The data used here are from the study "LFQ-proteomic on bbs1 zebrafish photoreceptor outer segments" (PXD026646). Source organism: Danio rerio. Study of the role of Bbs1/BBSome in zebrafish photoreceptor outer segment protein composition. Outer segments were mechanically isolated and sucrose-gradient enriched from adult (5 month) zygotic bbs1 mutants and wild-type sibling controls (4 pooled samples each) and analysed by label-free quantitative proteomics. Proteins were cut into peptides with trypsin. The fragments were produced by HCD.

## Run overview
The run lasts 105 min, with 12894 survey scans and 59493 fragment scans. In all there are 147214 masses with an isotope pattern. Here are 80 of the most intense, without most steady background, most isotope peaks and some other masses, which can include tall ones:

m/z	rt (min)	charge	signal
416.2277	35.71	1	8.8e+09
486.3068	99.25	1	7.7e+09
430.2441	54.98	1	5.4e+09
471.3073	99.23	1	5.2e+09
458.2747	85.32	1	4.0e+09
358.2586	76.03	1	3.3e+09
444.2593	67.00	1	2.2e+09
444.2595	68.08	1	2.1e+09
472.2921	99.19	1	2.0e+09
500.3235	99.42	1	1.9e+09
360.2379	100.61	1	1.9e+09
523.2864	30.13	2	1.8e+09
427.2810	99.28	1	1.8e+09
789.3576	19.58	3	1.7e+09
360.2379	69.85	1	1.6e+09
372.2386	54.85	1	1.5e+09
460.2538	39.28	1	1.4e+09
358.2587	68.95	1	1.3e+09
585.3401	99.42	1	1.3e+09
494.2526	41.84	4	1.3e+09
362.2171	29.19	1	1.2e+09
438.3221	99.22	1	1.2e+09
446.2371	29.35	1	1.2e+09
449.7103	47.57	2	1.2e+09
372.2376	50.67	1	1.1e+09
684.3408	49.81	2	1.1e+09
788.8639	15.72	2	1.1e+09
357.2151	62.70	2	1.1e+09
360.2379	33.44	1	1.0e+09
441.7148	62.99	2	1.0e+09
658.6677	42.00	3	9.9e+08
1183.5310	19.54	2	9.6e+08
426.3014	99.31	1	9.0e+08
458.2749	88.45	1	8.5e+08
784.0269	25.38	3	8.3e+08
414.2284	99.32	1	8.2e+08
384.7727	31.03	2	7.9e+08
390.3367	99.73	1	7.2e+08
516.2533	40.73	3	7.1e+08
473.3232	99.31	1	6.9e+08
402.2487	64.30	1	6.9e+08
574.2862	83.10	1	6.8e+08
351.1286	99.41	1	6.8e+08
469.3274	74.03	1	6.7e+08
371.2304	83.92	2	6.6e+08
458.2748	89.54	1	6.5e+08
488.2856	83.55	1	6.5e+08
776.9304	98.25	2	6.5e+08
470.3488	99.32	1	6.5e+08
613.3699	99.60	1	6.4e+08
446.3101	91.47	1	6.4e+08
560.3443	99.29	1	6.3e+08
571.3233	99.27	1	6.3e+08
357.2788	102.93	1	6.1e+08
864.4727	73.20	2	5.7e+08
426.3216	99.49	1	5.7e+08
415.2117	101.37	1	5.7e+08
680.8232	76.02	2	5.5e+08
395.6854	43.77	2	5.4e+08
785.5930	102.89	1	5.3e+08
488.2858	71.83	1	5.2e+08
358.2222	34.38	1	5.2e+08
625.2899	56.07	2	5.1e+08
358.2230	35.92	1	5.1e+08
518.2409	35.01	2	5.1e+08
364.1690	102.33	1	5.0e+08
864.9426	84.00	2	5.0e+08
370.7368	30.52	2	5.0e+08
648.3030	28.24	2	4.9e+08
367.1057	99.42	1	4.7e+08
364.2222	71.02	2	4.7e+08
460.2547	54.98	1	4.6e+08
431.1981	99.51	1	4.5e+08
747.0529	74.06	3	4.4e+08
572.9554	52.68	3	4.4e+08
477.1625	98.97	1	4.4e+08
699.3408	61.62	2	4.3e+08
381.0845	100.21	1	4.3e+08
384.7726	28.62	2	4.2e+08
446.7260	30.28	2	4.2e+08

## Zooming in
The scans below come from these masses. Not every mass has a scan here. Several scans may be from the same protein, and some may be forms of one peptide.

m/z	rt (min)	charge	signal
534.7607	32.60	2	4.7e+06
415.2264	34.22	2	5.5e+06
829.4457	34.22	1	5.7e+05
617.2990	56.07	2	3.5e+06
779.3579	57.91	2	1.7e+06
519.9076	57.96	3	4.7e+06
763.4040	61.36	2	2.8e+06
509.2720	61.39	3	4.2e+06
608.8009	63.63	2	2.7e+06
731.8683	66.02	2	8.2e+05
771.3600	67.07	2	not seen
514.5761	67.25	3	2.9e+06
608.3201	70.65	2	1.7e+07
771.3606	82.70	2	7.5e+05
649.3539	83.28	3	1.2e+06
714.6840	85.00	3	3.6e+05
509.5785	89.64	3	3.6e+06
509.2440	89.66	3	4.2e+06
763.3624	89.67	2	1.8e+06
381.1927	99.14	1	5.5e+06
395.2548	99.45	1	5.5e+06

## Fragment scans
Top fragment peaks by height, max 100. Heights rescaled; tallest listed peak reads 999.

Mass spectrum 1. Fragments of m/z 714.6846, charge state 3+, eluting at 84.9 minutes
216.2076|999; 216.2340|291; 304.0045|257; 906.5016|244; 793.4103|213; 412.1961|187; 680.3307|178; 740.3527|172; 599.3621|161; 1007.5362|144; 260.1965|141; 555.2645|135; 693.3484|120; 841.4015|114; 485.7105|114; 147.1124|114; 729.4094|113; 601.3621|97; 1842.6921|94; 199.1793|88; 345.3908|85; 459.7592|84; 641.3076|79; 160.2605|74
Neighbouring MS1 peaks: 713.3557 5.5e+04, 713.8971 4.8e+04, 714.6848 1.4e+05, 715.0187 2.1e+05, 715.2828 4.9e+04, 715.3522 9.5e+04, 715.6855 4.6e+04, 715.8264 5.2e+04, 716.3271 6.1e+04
Rank 1: HGFNVGQTM[Oxidation]FTLLM[Oxidation]TGDLK
ID confidence: 99%
Other contenders: none
Source protein: Phosphodiesterase (pde6a, Q800E7)
Marked peaks:
ion	m/z
y1	147.1124
y2	260.1965
b8-18^2	412.1961
b9-18^2	485.7105
b5	555.2645
y6	680.3307
y12-17^2	693.3484
y7-64	729.4094
b7	740.3527
y7	793.4103
b8	841.4015
y8	906.5016
y9	1007.5362

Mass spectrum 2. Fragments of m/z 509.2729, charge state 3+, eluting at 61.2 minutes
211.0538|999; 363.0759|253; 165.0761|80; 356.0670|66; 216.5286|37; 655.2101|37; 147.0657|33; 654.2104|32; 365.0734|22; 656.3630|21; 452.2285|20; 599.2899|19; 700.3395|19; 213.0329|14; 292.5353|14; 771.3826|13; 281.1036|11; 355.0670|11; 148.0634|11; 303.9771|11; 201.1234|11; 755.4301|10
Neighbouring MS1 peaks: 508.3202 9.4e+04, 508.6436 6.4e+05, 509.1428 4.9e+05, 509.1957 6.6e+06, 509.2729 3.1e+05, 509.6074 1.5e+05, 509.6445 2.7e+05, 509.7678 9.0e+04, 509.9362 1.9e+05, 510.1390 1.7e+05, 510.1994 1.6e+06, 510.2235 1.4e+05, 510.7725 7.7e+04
Rank 1: KEEIVGVATFYNR
ID confidence: 90%
Other contenders: none
Source protein: Phosphodiesterase (pde6a, Q800E7)
Marked peaks:
ion	m/z
y3	452.2285
y4	599.2899
b6	656.3630
y5	700.3395
b7	755.4301
y6	771.3826

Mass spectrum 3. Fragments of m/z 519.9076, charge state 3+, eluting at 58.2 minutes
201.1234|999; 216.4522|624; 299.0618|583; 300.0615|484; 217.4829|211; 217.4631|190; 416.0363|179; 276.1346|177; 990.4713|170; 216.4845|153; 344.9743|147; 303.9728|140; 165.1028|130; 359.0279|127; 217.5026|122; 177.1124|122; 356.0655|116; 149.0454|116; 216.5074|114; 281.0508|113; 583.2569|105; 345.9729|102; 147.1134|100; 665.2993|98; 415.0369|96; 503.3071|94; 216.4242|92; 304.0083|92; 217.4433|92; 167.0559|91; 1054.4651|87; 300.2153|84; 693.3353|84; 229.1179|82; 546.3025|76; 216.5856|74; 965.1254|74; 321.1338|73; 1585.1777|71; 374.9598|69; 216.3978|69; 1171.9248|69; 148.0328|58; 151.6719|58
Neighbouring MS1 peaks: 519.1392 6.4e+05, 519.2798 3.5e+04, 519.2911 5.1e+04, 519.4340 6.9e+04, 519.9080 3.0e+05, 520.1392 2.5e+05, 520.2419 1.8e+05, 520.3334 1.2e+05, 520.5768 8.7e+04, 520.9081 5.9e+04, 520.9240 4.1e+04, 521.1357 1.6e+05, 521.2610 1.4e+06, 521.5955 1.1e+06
Rank 1: DIFQDM[Oxidation]VM[Oxidation]YHVK
ID confidence: 90%
Other contenders: none
Source protein: Phosphodiesterase (pde6a, Q800E7)
Marked peaks:
ion	m/z
y1	147.1134
a2	201.1234
b2	229.1179
y4	546.3025
y9-17^2	583.2569
y10^2	665.2993
y5	693.3353
y8-64	990.4713
y8	1054.4651

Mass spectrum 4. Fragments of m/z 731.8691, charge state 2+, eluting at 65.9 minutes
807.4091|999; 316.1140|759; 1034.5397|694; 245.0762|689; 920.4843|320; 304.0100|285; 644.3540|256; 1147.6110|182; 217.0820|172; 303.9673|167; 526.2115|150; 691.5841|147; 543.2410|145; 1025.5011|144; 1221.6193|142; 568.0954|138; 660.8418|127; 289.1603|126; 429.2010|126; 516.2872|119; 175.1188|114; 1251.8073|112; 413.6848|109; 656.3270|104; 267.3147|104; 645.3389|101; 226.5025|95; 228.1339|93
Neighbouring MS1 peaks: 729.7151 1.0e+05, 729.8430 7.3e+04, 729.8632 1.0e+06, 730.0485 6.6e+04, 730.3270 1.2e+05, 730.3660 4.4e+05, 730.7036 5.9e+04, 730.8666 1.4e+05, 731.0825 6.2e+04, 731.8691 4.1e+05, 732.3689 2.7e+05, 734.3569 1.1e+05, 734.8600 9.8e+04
Rank 1: DEALNIYQNLNR
ID confidence: 99%
Other contenders: none
Source protein: Phosphodiesterase (pde6a, Q800E7)
Marked peaks:
ion	m/z
y1	175.1188
a2	217.0820
internal LN	228.1339
b2	245.0762
y2	289.1603
b3	316.1140
b4	429.2010
y4	516.2872
b5-17	526.2115
b5	543.2410
y5	644.3540
b6	656.3270
y6	807.4091
y7	920.4843
y8	1034.5397
y9	1147.6110

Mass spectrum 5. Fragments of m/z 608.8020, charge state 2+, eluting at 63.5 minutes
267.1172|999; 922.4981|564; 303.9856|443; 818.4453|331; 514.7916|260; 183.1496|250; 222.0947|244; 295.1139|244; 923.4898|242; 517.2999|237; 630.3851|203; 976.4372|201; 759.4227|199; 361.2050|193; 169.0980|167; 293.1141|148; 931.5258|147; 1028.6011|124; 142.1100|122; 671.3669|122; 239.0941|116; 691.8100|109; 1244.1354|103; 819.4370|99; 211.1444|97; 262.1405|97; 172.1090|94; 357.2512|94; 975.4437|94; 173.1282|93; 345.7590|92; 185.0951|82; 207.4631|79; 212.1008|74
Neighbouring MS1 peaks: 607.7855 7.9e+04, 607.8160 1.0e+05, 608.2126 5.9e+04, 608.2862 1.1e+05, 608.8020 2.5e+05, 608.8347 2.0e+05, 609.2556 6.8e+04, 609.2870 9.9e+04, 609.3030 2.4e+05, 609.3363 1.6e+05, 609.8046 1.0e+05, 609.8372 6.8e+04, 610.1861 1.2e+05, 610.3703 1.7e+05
Rank 1: MYYELGVVDK
ID confidence: 99%
Other contenders: none
Source protein: Phosphodiesterase (pde6a, Q800E7)
Marked peaks:
ion	m/z
y2	262.1405
a2	267.1172
internal YE	293.1141
b2	295.1139
y3	361.2050
y5	517.2999
y6	630.3851
y7	759.4227
y8	922.4981

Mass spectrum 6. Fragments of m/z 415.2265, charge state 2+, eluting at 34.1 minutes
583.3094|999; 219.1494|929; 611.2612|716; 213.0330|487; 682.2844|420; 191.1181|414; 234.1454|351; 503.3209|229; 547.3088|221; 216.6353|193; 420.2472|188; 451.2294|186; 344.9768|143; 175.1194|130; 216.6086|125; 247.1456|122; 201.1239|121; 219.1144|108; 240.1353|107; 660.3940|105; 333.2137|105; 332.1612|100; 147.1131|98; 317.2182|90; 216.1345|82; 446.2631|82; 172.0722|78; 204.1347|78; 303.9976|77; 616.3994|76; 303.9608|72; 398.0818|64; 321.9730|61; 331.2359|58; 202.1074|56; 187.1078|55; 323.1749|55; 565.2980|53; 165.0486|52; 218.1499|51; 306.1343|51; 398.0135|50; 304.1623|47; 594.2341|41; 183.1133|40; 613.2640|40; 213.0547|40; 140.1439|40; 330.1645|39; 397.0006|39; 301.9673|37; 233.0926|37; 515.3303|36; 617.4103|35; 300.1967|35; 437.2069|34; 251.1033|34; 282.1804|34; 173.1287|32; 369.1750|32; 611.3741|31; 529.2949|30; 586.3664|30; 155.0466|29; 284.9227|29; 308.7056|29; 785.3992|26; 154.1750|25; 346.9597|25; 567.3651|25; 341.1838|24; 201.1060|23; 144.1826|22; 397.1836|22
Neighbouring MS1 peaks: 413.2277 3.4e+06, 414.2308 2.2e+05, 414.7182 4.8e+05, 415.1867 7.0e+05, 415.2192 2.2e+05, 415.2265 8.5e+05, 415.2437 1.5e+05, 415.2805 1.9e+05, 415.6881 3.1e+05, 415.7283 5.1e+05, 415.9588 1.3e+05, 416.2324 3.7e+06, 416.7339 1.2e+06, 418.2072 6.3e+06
Rank 1: FVYSVSK
ID confidence: 98%
Other contenders: none
Source protein: Phosphodiesterase (pde6a, Q800E7)
Marked peaks:
ion	m/z
y1	147.1131
y2-18	216.1345
a2	219.1494
y2	234.1454
b2	247.1456
y3	333.2137
y4	420.2472
internal YSVS	437.2069
y5-18	565.2980
y5	583.3094

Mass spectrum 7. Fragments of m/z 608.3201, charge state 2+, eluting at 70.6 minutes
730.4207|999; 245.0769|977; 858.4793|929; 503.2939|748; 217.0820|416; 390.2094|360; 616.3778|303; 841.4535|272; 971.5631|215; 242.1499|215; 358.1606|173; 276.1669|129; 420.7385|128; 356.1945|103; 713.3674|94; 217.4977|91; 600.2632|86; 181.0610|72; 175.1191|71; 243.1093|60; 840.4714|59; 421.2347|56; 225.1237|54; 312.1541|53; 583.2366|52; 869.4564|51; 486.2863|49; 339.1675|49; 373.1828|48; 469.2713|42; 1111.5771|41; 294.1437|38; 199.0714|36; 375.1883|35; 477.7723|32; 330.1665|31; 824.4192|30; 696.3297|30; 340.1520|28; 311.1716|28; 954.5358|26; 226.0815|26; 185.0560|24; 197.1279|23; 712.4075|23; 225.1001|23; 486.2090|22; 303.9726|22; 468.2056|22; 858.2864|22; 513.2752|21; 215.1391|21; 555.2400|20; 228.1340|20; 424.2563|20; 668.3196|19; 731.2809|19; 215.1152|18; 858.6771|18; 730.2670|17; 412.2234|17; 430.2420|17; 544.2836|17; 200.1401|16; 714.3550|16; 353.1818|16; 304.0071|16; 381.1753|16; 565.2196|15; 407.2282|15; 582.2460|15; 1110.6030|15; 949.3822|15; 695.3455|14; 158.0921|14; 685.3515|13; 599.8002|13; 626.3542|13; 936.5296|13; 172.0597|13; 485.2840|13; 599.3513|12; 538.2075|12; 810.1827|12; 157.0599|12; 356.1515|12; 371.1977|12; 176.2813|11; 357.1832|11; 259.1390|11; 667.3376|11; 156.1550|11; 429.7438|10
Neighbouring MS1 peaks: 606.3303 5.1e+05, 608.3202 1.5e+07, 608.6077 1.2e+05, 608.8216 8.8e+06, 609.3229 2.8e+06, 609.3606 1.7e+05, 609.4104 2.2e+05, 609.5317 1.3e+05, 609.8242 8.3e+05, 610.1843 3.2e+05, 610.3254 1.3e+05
Rank 1: DEIQNILNTR
ID confidence: 99%
Other contenders: none
Source protein: Phosphodiesterase (pde6a, Q800E7)
Marked peaks:
ion	m/z
y1-17	158.0921
y1	175.1191
internal NI-28	200.1401
internal QN-28	215.1152
a2	217.0820
internal NI	228.1340
internal IQ	242.1499
internal QN	243.1093
b2	245.0769
y2-17	259.1390
y2	276.1669
a3	330.1665
b3-18	340.1520
internal IQN	356.1945
b3	358.1606
y3-17	373.1828
y3	390.2094
y7-18^2	420.7385
y7-17^2	421.2347
y7^2	429.7438
b4-18	468.2056
y8-17^2	477.7723
y4-18	485.2840
y8^2	486.2863
y4	503.2939
b5-18	582.2460
b5-17	583.2366
y5-17	599.3513
b5	600.2632
y5	616.3778
y6-18	712.4075
y6	730.4207
y7-18	840.4714
y7-17	841.4535
y7	858.4793
y8-17	954.5358
y8	971.5631

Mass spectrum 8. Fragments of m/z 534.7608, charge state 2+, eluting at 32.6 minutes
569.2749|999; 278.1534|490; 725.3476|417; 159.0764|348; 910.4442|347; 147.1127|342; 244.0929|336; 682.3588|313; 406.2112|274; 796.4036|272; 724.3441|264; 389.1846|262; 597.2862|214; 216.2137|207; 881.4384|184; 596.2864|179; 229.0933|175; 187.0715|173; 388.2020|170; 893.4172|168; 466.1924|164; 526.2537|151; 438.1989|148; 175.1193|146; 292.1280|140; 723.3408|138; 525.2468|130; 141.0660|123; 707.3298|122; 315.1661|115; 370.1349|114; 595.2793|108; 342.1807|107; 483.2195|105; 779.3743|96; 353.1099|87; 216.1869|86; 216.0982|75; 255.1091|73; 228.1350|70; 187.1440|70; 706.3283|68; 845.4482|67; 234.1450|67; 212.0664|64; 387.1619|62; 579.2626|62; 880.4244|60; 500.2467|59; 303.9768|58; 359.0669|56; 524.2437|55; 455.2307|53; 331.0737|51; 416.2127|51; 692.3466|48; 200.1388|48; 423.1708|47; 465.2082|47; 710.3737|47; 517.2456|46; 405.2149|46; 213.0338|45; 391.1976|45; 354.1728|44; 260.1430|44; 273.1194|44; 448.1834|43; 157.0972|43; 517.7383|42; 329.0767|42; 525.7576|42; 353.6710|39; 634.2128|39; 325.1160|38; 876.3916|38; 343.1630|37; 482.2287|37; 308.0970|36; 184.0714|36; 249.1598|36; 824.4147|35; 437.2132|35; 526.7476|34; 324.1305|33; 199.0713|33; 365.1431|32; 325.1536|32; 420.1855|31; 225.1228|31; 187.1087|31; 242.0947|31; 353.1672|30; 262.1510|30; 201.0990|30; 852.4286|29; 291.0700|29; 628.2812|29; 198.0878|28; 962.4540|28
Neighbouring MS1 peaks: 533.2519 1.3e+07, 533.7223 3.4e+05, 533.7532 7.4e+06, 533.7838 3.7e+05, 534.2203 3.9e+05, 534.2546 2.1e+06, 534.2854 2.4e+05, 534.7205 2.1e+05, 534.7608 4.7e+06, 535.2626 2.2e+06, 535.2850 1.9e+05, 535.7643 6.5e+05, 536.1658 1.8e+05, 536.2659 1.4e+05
Rank 1: GTNNLYQMK
ID confidence: 99%
Other contenders: none
Source protein: Phosphodiesterase (pde6a, Q800E7)
Marked peaks:
ion	m/z
b2-18	141.0660
y1	147.1127
b2	159.0764
internal TN-18	198.0878
internal NL-28	200.1388
internal NN-28	201.0990
internal TN	216.0982
internal NL	228.1350
internal NN	229.0933
b3-18	255.1091
y2-18	260.1430
b3	273.1194
y2	278.1534
internal YQ	292.1280
b4-17	370.1349
b4	387.1619
y3-18	388.2020
y3-17	389.1846
internal NLY	391.1976
internal LYQ	405.2149
y3	406.2112
internal YQM	423.1708
b5-17	483.2195
b5	500.2467
prec-18^2	525.7576
y4	569.2749
y5	682.3588
y6-17	779.3743
y6	796.4036
y7-17	893.4172
y7	910.4442
Likely co-fragmented peptide: DAGVQASFDR, charge 2, m/z 533.25; its peaks: y1 175.1193, b2 187.0715, b3 244.0929, b4 343.1630, y3 437.2132, y4 524.2437, y5 595.2793, y6 723.3408

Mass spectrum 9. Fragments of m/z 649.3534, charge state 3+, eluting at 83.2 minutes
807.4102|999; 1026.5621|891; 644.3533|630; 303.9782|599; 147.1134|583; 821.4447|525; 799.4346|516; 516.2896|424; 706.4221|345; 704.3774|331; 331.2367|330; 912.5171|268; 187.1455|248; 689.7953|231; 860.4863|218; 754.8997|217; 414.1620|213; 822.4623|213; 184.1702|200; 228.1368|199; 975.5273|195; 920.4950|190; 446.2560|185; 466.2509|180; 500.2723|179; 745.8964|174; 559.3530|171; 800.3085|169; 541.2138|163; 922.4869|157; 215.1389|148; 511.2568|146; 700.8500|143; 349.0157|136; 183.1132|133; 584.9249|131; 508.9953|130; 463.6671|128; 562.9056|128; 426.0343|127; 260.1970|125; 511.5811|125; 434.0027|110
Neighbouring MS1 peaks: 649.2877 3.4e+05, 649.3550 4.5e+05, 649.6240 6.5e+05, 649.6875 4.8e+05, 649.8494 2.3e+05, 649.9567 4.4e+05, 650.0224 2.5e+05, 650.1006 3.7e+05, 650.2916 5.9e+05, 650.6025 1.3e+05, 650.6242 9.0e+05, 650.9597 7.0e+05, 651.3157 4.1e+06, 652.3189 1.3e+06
Against scan 4, this peptide measures about 483.31 Da heavier. Recurring here: scan 4's y4, y5, y6 and y7. Moved by the same mass: scan 4's b3 to 799.4346 (b7 here), b4 to 912.5171 (b8 here), b5 to 1026.5621 (b9 here).
Rank 1: TLLRDEALNIYQNLNR
ID confidence: 90%
Other contenders: none
Source protein: Phosphodiesterase (pde6a, Q800E7)
Marked peaks:
ion	m/z
a2	187.1455
b2	215.1389
y4	516.2896
y5	644.3533
b7	799.4346
y6	807.4102
b8	912.5171
y7	920.4950
b9	1026.5621

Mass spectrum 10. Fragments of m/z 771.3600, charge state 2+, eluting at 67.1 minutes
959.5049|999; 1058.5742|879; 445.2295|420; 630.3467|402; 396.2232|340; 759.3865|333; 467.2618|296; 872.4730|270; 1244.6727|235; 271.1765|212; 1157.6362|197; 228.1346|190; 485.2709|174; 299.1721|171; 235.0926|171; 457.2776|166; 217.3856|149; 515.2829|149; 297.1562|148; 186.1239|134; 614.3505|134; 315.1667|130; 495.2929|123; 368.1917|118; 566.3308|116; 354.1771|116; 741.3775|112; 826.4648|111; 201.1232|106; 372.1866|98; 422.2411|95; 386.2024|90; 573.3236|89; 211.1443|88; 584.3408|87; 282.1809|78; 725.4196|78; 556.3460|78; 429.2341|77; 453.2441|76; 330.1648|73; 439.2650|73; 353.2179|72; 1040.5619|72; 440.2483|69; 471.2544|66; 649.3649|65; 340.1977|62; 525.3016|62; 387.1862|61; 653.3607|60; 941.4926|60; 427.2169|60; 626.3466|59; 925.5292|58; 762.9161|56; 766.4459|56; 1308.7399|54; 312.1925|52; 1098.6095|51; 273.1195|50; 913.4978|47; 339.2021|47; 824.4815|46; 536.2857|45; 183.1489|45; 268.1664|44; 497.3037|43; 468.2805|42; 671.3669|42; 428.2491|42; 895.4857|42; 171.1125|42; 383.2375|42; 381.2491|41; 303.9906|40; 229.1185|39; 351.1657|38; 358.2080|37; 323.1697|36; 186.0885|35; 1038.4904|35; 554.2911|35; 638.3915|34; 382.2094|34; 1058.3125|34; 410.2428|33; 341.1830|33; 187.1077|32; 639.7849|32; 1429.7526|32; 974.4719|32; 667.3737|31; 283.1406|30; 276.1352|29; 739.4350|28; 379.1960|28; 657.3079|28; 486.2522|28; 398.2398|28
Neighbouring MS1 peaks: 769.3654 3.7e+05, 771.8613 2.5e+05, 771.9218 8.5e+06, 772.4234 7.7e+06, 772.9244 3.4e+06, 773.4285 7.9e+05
Compared with scan 3, this peptide measures about 16.00 Da lighter. The peaks in common include scan 3's b2. Shifted by that mass, divided by the ion's charge: that scan's y8 to 1038.4904, y10^2 to 657.3079.
Rank 1: DIFQDM[Oxidation]VMYHVK
ID confidence: 60%
Other contenders: DIFQDMVM[Oxidation]YHVK, 30%
Same sequence; the site is what is uncertain.
Source protein: Phosphodiesterase (pde6a, Q800E7)
Marked peaks, assuming the first:
ion	m/z
a2	201.1232
b2	229.1185
y3	383.2375
y10^2	657.3079
y6-17	759.3865
y8-64	974.4719
y8	1038.4904
Likely co-fragmented peptide: LGGASVVSLEGKPLTD, charge 2, m/z 771.92; its peaks: b2 171.1125, b3 228.1346, y2 235.0926, b4 299.1721, b5 386.2024, y4 445.2295, b6 485.2709, y5 573.3236, b7 584.3408, y6 630.3467, y8 872.4730, b10 913.4978, y9 959.5049, y10 1058.5742, b12 1098.6095, y11 1157.6362, y12 1244.6727, y15 1429.7526

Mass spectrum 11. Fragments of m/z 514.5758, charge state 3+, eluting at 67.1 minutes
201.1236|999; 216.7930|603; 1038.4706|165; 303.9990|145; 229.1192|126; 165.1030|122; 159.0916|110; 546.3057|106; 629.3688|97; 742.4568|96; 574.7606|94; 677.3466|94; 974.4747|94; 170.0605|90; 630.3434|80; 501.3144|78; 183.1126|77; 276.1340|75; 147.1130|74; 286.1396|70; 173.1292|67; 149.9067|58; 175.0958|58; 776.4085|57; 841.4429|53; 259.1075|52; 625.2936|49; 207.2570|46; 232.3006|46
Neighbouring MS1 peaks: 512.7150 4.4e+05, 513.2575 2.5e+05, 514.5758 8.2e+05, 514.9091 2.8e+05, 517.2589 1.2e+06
Compared with scan 3, this peptide measures about 16.00 Da lighter. The peaks in common include that scan's b2, y1 and y4. Shifted by that mass: scan 3's y5 to 677.3466, y8 to 1038.4706.
Rank 1: DIFQDM[Oxidation]VMYHVK
ID confidence: 95%
Other contenders: none
Source protein: Phosphodiesterase (pde6a, Q800E7)
Marked peaks:
ion	m/z
y1	147.1130
a2	201.1236
b2	229.1192
internal FQ	276.1340
y4	546.3057
y9-18^2	574.7606
y5	677.3466
y6	776.4085
y8-64	974.4747
y8	1038.4706

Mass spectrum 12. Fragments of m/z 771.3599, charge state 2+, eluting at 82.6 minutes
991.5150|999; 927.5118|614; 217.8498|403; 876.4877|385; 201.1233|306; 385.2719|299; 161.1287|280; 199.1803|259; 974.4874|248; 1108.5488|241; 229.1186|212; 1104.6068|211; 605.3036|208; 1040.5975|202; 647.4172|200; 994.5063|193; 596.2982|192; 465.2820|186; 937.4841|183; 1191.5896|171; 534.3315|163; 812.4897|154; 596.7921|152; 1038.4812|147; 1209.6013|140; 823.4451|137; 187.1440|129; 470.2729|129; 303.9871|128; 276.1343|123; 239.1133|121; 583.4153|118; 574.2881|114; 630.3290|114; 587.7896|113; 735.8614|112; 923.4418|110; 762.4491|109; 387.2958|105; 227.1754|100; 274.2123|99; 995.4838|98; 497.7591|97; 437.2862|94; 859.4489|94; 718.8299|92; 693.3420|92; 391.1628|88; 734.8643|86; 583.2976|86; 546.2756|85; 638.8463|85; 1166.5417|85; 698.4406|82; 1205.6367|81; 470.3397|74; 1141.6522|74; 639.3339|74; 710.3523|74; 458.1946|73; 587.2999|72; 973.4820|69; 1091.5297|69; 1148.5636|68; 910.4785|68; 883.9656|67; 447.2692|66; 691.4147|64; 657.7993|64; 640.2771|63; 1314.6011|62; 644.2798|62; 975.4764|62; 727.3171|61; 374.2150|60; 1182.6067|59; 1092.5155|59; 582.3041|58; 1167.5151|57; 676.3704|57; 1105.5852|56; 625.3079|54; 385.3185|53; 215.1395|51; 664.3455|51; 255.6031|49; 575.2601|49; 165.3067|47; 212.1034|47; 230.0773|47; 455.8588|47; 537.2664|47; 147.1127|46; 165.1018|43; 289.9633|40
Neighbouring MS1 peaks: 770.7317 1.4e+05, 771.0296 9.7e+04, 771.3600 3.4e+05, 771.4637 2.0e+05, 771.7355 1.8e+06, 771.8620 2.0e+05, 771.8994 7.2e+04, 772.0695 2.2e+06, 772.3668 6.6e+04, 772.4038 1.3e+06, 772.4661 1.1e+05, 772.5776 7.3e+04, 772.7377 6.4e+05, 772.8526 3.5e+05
The same neutral mass as scan 11, in a different charge state, but 16 min later. A modification may sit on another residue here, which would move the fragments between the two sites. The peaks in common include that scan's b2, y1 and y8.
Rank 1: DIFQDMVM[Oxidation]YHVK
ID confidence: 85%
Other contenders: none
Source protein: Phosphodiesterase (pde6a, Q800E7)
Marked peaks:
ion	m/z
y1	147.1127
a2	201.1233
b2	229.1186
y9-17^2	575.2601
y5	693.3420
y7-64	859.4489
y7	923.4418
y8	1038.4812
y9	1166.5417

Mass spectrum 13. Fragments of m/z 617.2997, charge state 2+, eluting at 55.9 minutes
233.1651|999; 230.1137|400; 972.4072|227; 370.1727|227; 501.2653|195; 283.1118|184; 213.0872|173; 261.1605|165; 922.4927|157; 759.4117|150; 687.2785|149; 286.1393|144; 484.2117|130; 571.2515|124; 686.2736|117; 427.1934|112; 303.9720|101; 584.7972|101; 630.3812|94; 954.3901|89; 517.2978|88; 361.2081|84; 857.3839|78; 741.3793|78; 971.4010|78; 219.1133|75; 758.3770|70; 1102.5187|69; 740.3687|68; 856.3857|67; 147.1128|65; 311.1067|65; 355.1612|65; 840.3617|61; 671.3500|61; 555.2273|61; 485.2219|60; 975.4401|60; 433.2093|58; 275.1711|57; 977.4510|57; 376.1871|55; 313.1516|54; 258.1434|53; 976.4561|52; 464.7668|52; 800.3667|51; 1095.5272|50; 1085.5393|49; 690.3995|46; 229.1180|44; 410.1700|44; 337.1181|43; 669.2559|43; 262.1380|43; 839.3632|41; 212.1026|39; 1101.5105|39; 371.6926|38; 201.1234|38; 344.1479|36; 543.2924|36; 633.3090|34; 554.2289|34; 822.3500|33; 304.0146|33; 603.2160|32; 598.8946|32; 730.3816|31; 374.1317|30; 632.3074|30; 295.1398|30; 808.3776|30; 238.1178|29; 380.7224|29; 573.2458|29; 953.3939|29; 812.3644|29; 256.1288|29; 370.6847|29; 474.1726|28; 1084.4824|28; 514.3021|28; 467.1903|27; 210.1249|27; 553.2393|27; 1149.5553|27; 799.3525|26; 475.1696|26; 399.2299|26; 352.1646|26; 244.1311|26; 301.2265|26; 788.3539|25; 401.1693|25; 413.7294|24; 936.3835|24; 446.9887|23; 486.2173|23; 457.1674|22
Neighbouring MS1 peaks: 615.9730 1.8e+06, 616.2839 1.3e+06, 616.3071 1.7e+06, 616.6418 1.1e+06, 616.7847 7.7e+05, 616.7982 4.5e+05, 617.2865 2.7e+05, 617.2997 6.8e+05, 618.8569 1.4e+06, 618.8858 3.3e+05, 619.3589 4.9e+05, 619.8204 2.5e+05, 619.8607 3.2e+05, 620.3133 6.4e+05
Rank 1: M[Oxidation]YYELGVVDK picked at isotope +1
ID confidence: 90%
Other contenders: none
Source protein: Phosphodiesterase (pde6a, Q800E7)
Marked peaks:
ion	m/z
y1	147.1128
y2-18	244.1311
y2	262.1380
a2	283.1118
b2	311.1067
y3	361.2081
b3-64	410.1700
b3	474.1726
y5	517.2978
prec-64^2	584.7972
b4	603.2160
y6	630.3812
y7	759.4117
y8	922.4927
y9	1085.5393

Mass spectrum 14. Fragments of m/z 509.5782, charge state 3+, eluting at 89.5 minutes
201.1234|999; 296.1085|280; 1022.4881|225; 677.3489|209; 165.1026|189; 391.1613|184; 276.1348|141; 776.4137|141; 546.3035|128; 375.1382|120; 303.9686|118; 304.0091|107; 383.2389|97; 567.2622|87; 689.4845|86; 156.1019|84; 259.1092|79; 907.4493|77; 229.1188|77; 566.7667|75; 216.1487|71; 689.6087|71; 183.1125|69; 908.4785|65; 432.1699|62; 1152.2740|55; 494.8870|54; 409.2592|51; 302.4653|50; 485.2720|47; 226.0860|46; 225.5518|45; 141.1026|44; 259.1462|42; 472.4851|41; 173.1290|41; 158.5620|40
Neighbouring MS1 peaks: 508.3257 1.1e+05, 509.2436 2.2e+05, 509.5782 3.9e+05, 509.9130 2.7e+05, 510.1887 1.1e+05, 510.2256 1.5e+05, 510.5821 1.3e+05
Rank 1: DIFQDMVMYHVK picked at isotope +1
ID confidence: 99%
Other contenders: none
Source protein: Phosphodiesterase (pde6a, Q800E7)
Marked peaks:
ion	m/z
a2	201.1234
b2	229.1188
internal FQ	276.1348
y3	383.2389
internal FQD	391.1613
internal MYH	432.1699
y4	546.3035
y9-18^2	566.7667
y9-17^2	567.2622
y5	677.3489
y6	776.4137
y7	907.4493
y8	1022.4881

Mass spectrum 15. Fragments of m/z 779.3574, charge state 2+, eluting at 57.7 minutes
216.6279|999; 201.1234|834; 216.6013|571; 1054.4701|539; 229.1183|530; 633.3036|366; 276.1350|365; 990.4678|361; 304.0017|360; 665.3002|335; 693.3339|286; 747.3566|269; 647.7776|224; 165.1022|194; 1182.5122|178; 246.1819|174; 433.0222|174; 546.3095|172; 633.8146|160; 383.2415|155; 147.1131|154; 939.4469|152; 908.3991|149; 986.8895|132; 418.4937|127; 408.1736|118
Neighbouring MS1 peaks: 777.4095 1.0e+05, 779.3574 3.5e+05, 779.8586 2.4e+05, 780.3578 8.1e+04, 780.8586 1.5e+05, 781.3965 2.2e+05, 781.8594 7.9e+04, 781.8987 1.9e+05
The same neutral mass as scan 3, at another charge and at about the same time. The peaks in common include that scan's b2, y1, y4, y5, y8 and y10^2.
Rank 1: DIFQDM[Oxidation]VM[Oxidation]YHVK
ID confidence: 99%
Other contenders: none
Source protein: Phosphodiesterase (pde6a, Q800E7)
Marked peaks:
ion	m/z
y1	147.1131
a2	201.1234
b2	229.1183
y2	246.1819
internal FQ	276.1350
y3	383.2415
y4	546.3095
y10-64^2	633.3036
b10-18^2	647.7776
y10^2	665.3002
y5	693.3339
prec-64^2	747.3566
y7	939.4469
y8-64	990.4678
y8	1054.4701
y9	1182.5122

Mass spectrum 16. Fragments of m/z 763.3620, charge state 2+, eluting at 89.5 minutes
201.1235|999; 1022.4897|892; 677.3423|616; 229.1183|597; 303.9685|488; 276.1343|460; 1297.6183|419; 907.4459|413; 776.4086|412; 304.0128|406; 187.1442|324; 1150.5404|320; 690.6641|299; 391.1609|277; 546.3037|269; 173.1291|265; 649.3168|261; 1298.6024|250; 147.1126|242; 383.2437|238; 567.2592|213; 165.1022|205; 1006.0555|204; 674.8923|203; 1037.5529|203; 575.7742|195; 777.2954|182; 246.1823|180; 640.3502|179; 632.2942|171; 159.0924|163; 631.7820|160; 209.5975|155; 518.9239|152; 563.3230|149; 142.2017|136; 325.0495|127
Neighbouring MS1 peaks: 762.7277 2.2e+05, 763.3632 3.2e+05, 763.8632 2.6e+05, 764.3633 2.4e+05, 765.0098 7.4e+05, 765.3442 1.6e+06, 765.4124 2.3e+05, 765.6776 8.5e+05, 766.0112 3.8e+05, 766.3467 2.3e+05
Against scan 12, this peptide measures about 16.00 Da lighter. The peaks in common include scan 12's b2 and y1. Shifted by that mass: scan 12's y5 to 677.3423, y7 to 907.4459, y8 to 1022.4897, y9 to 1150.5404.
Rank 1: DIFQDMVMYHVK
ID confidence: 99%
Other contenders: none
Source protein: Phosphodiesterase (pde6a, Q800E7)
Marked peaks:
ion	m/z
y1	147.1126
a2	201.1235
b2	229.1183
y2	246.1823
internal FQ	276.1343
y3	383.2437
internal FQD	391.1609
y4	546.3037
y9-17^2	567.2592
y9^2	575.7742
b10-18^2	631.7820
y10^2	649.3168
y5	677.3423
y6	776.4086
y7	907.4459
y8	1022.4897
y9	1150.5404
y10	1297.6183

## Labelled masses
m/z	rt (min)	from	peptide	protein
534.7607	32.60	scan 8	GTNNLYQMK	pde6a
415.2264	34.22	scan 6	FVYSVSK	pde6a
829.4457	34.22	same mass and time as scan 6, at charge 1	FVYSVSK	pde6a
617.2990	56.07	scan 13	M[Oxidation]YYELGVVDK picked at isotope +1	pde6a
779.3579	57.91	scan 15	DIFQDM[Oxidation]VM[Oxidation]YHVK	pde6a
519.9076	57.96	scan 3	DIFQDM[Oxidation]VM[Oxidation]YHVK	pde6a
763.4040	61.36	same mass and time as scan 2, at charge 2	KEEIVGVATFYNR	pde6a
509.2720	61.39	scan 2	KEEIVGVATFYNR	pde6a
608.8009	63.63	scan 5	MYYELGVVDK	pde6a
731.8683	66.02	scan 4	DEALNIYQNLNR	pde6a
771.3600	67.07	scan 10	DIFQDM[Oxidation]VMYHVK (site uncertain)	pde6a
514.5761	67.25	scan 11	DIFQDM[Oxidation]VMYHVK	pde6a
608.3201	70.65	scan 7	DEIQNILNTR	pde6a
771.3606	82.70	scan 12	DIFQDMVM[Oxidation]YHVK	pde6a
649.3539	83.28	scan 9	TLLRDEALNIYQNLNR	pde6a
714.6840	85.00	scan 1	HGFNVGQTM[Oxidation]FTLLM[Oxidation]TGDLK	pde6a
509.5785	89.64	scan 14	DIFQDMVMYHVK picked at isotope +1	pde6a
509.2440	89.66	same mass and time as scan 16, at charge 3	DIFQDMVMYHVK	pde6a
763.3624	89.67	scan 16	DIFQDMVMYHVK	pde6a
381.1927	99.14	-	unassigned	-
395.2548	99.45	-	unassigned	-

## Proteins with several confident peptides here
- Scans 1, 2, 3, 4, 5, 6, 7, 8, 9, 10, 11, 12, 13, 14, 15 and 16: 9 peptides of Phosphodiesterase (pde6a, Q800E7). These scans cover residues 395-407, 449-460, 464-473, 526-535, 546-552, 564-582, 606-614 and 638-653 of its 858 residues.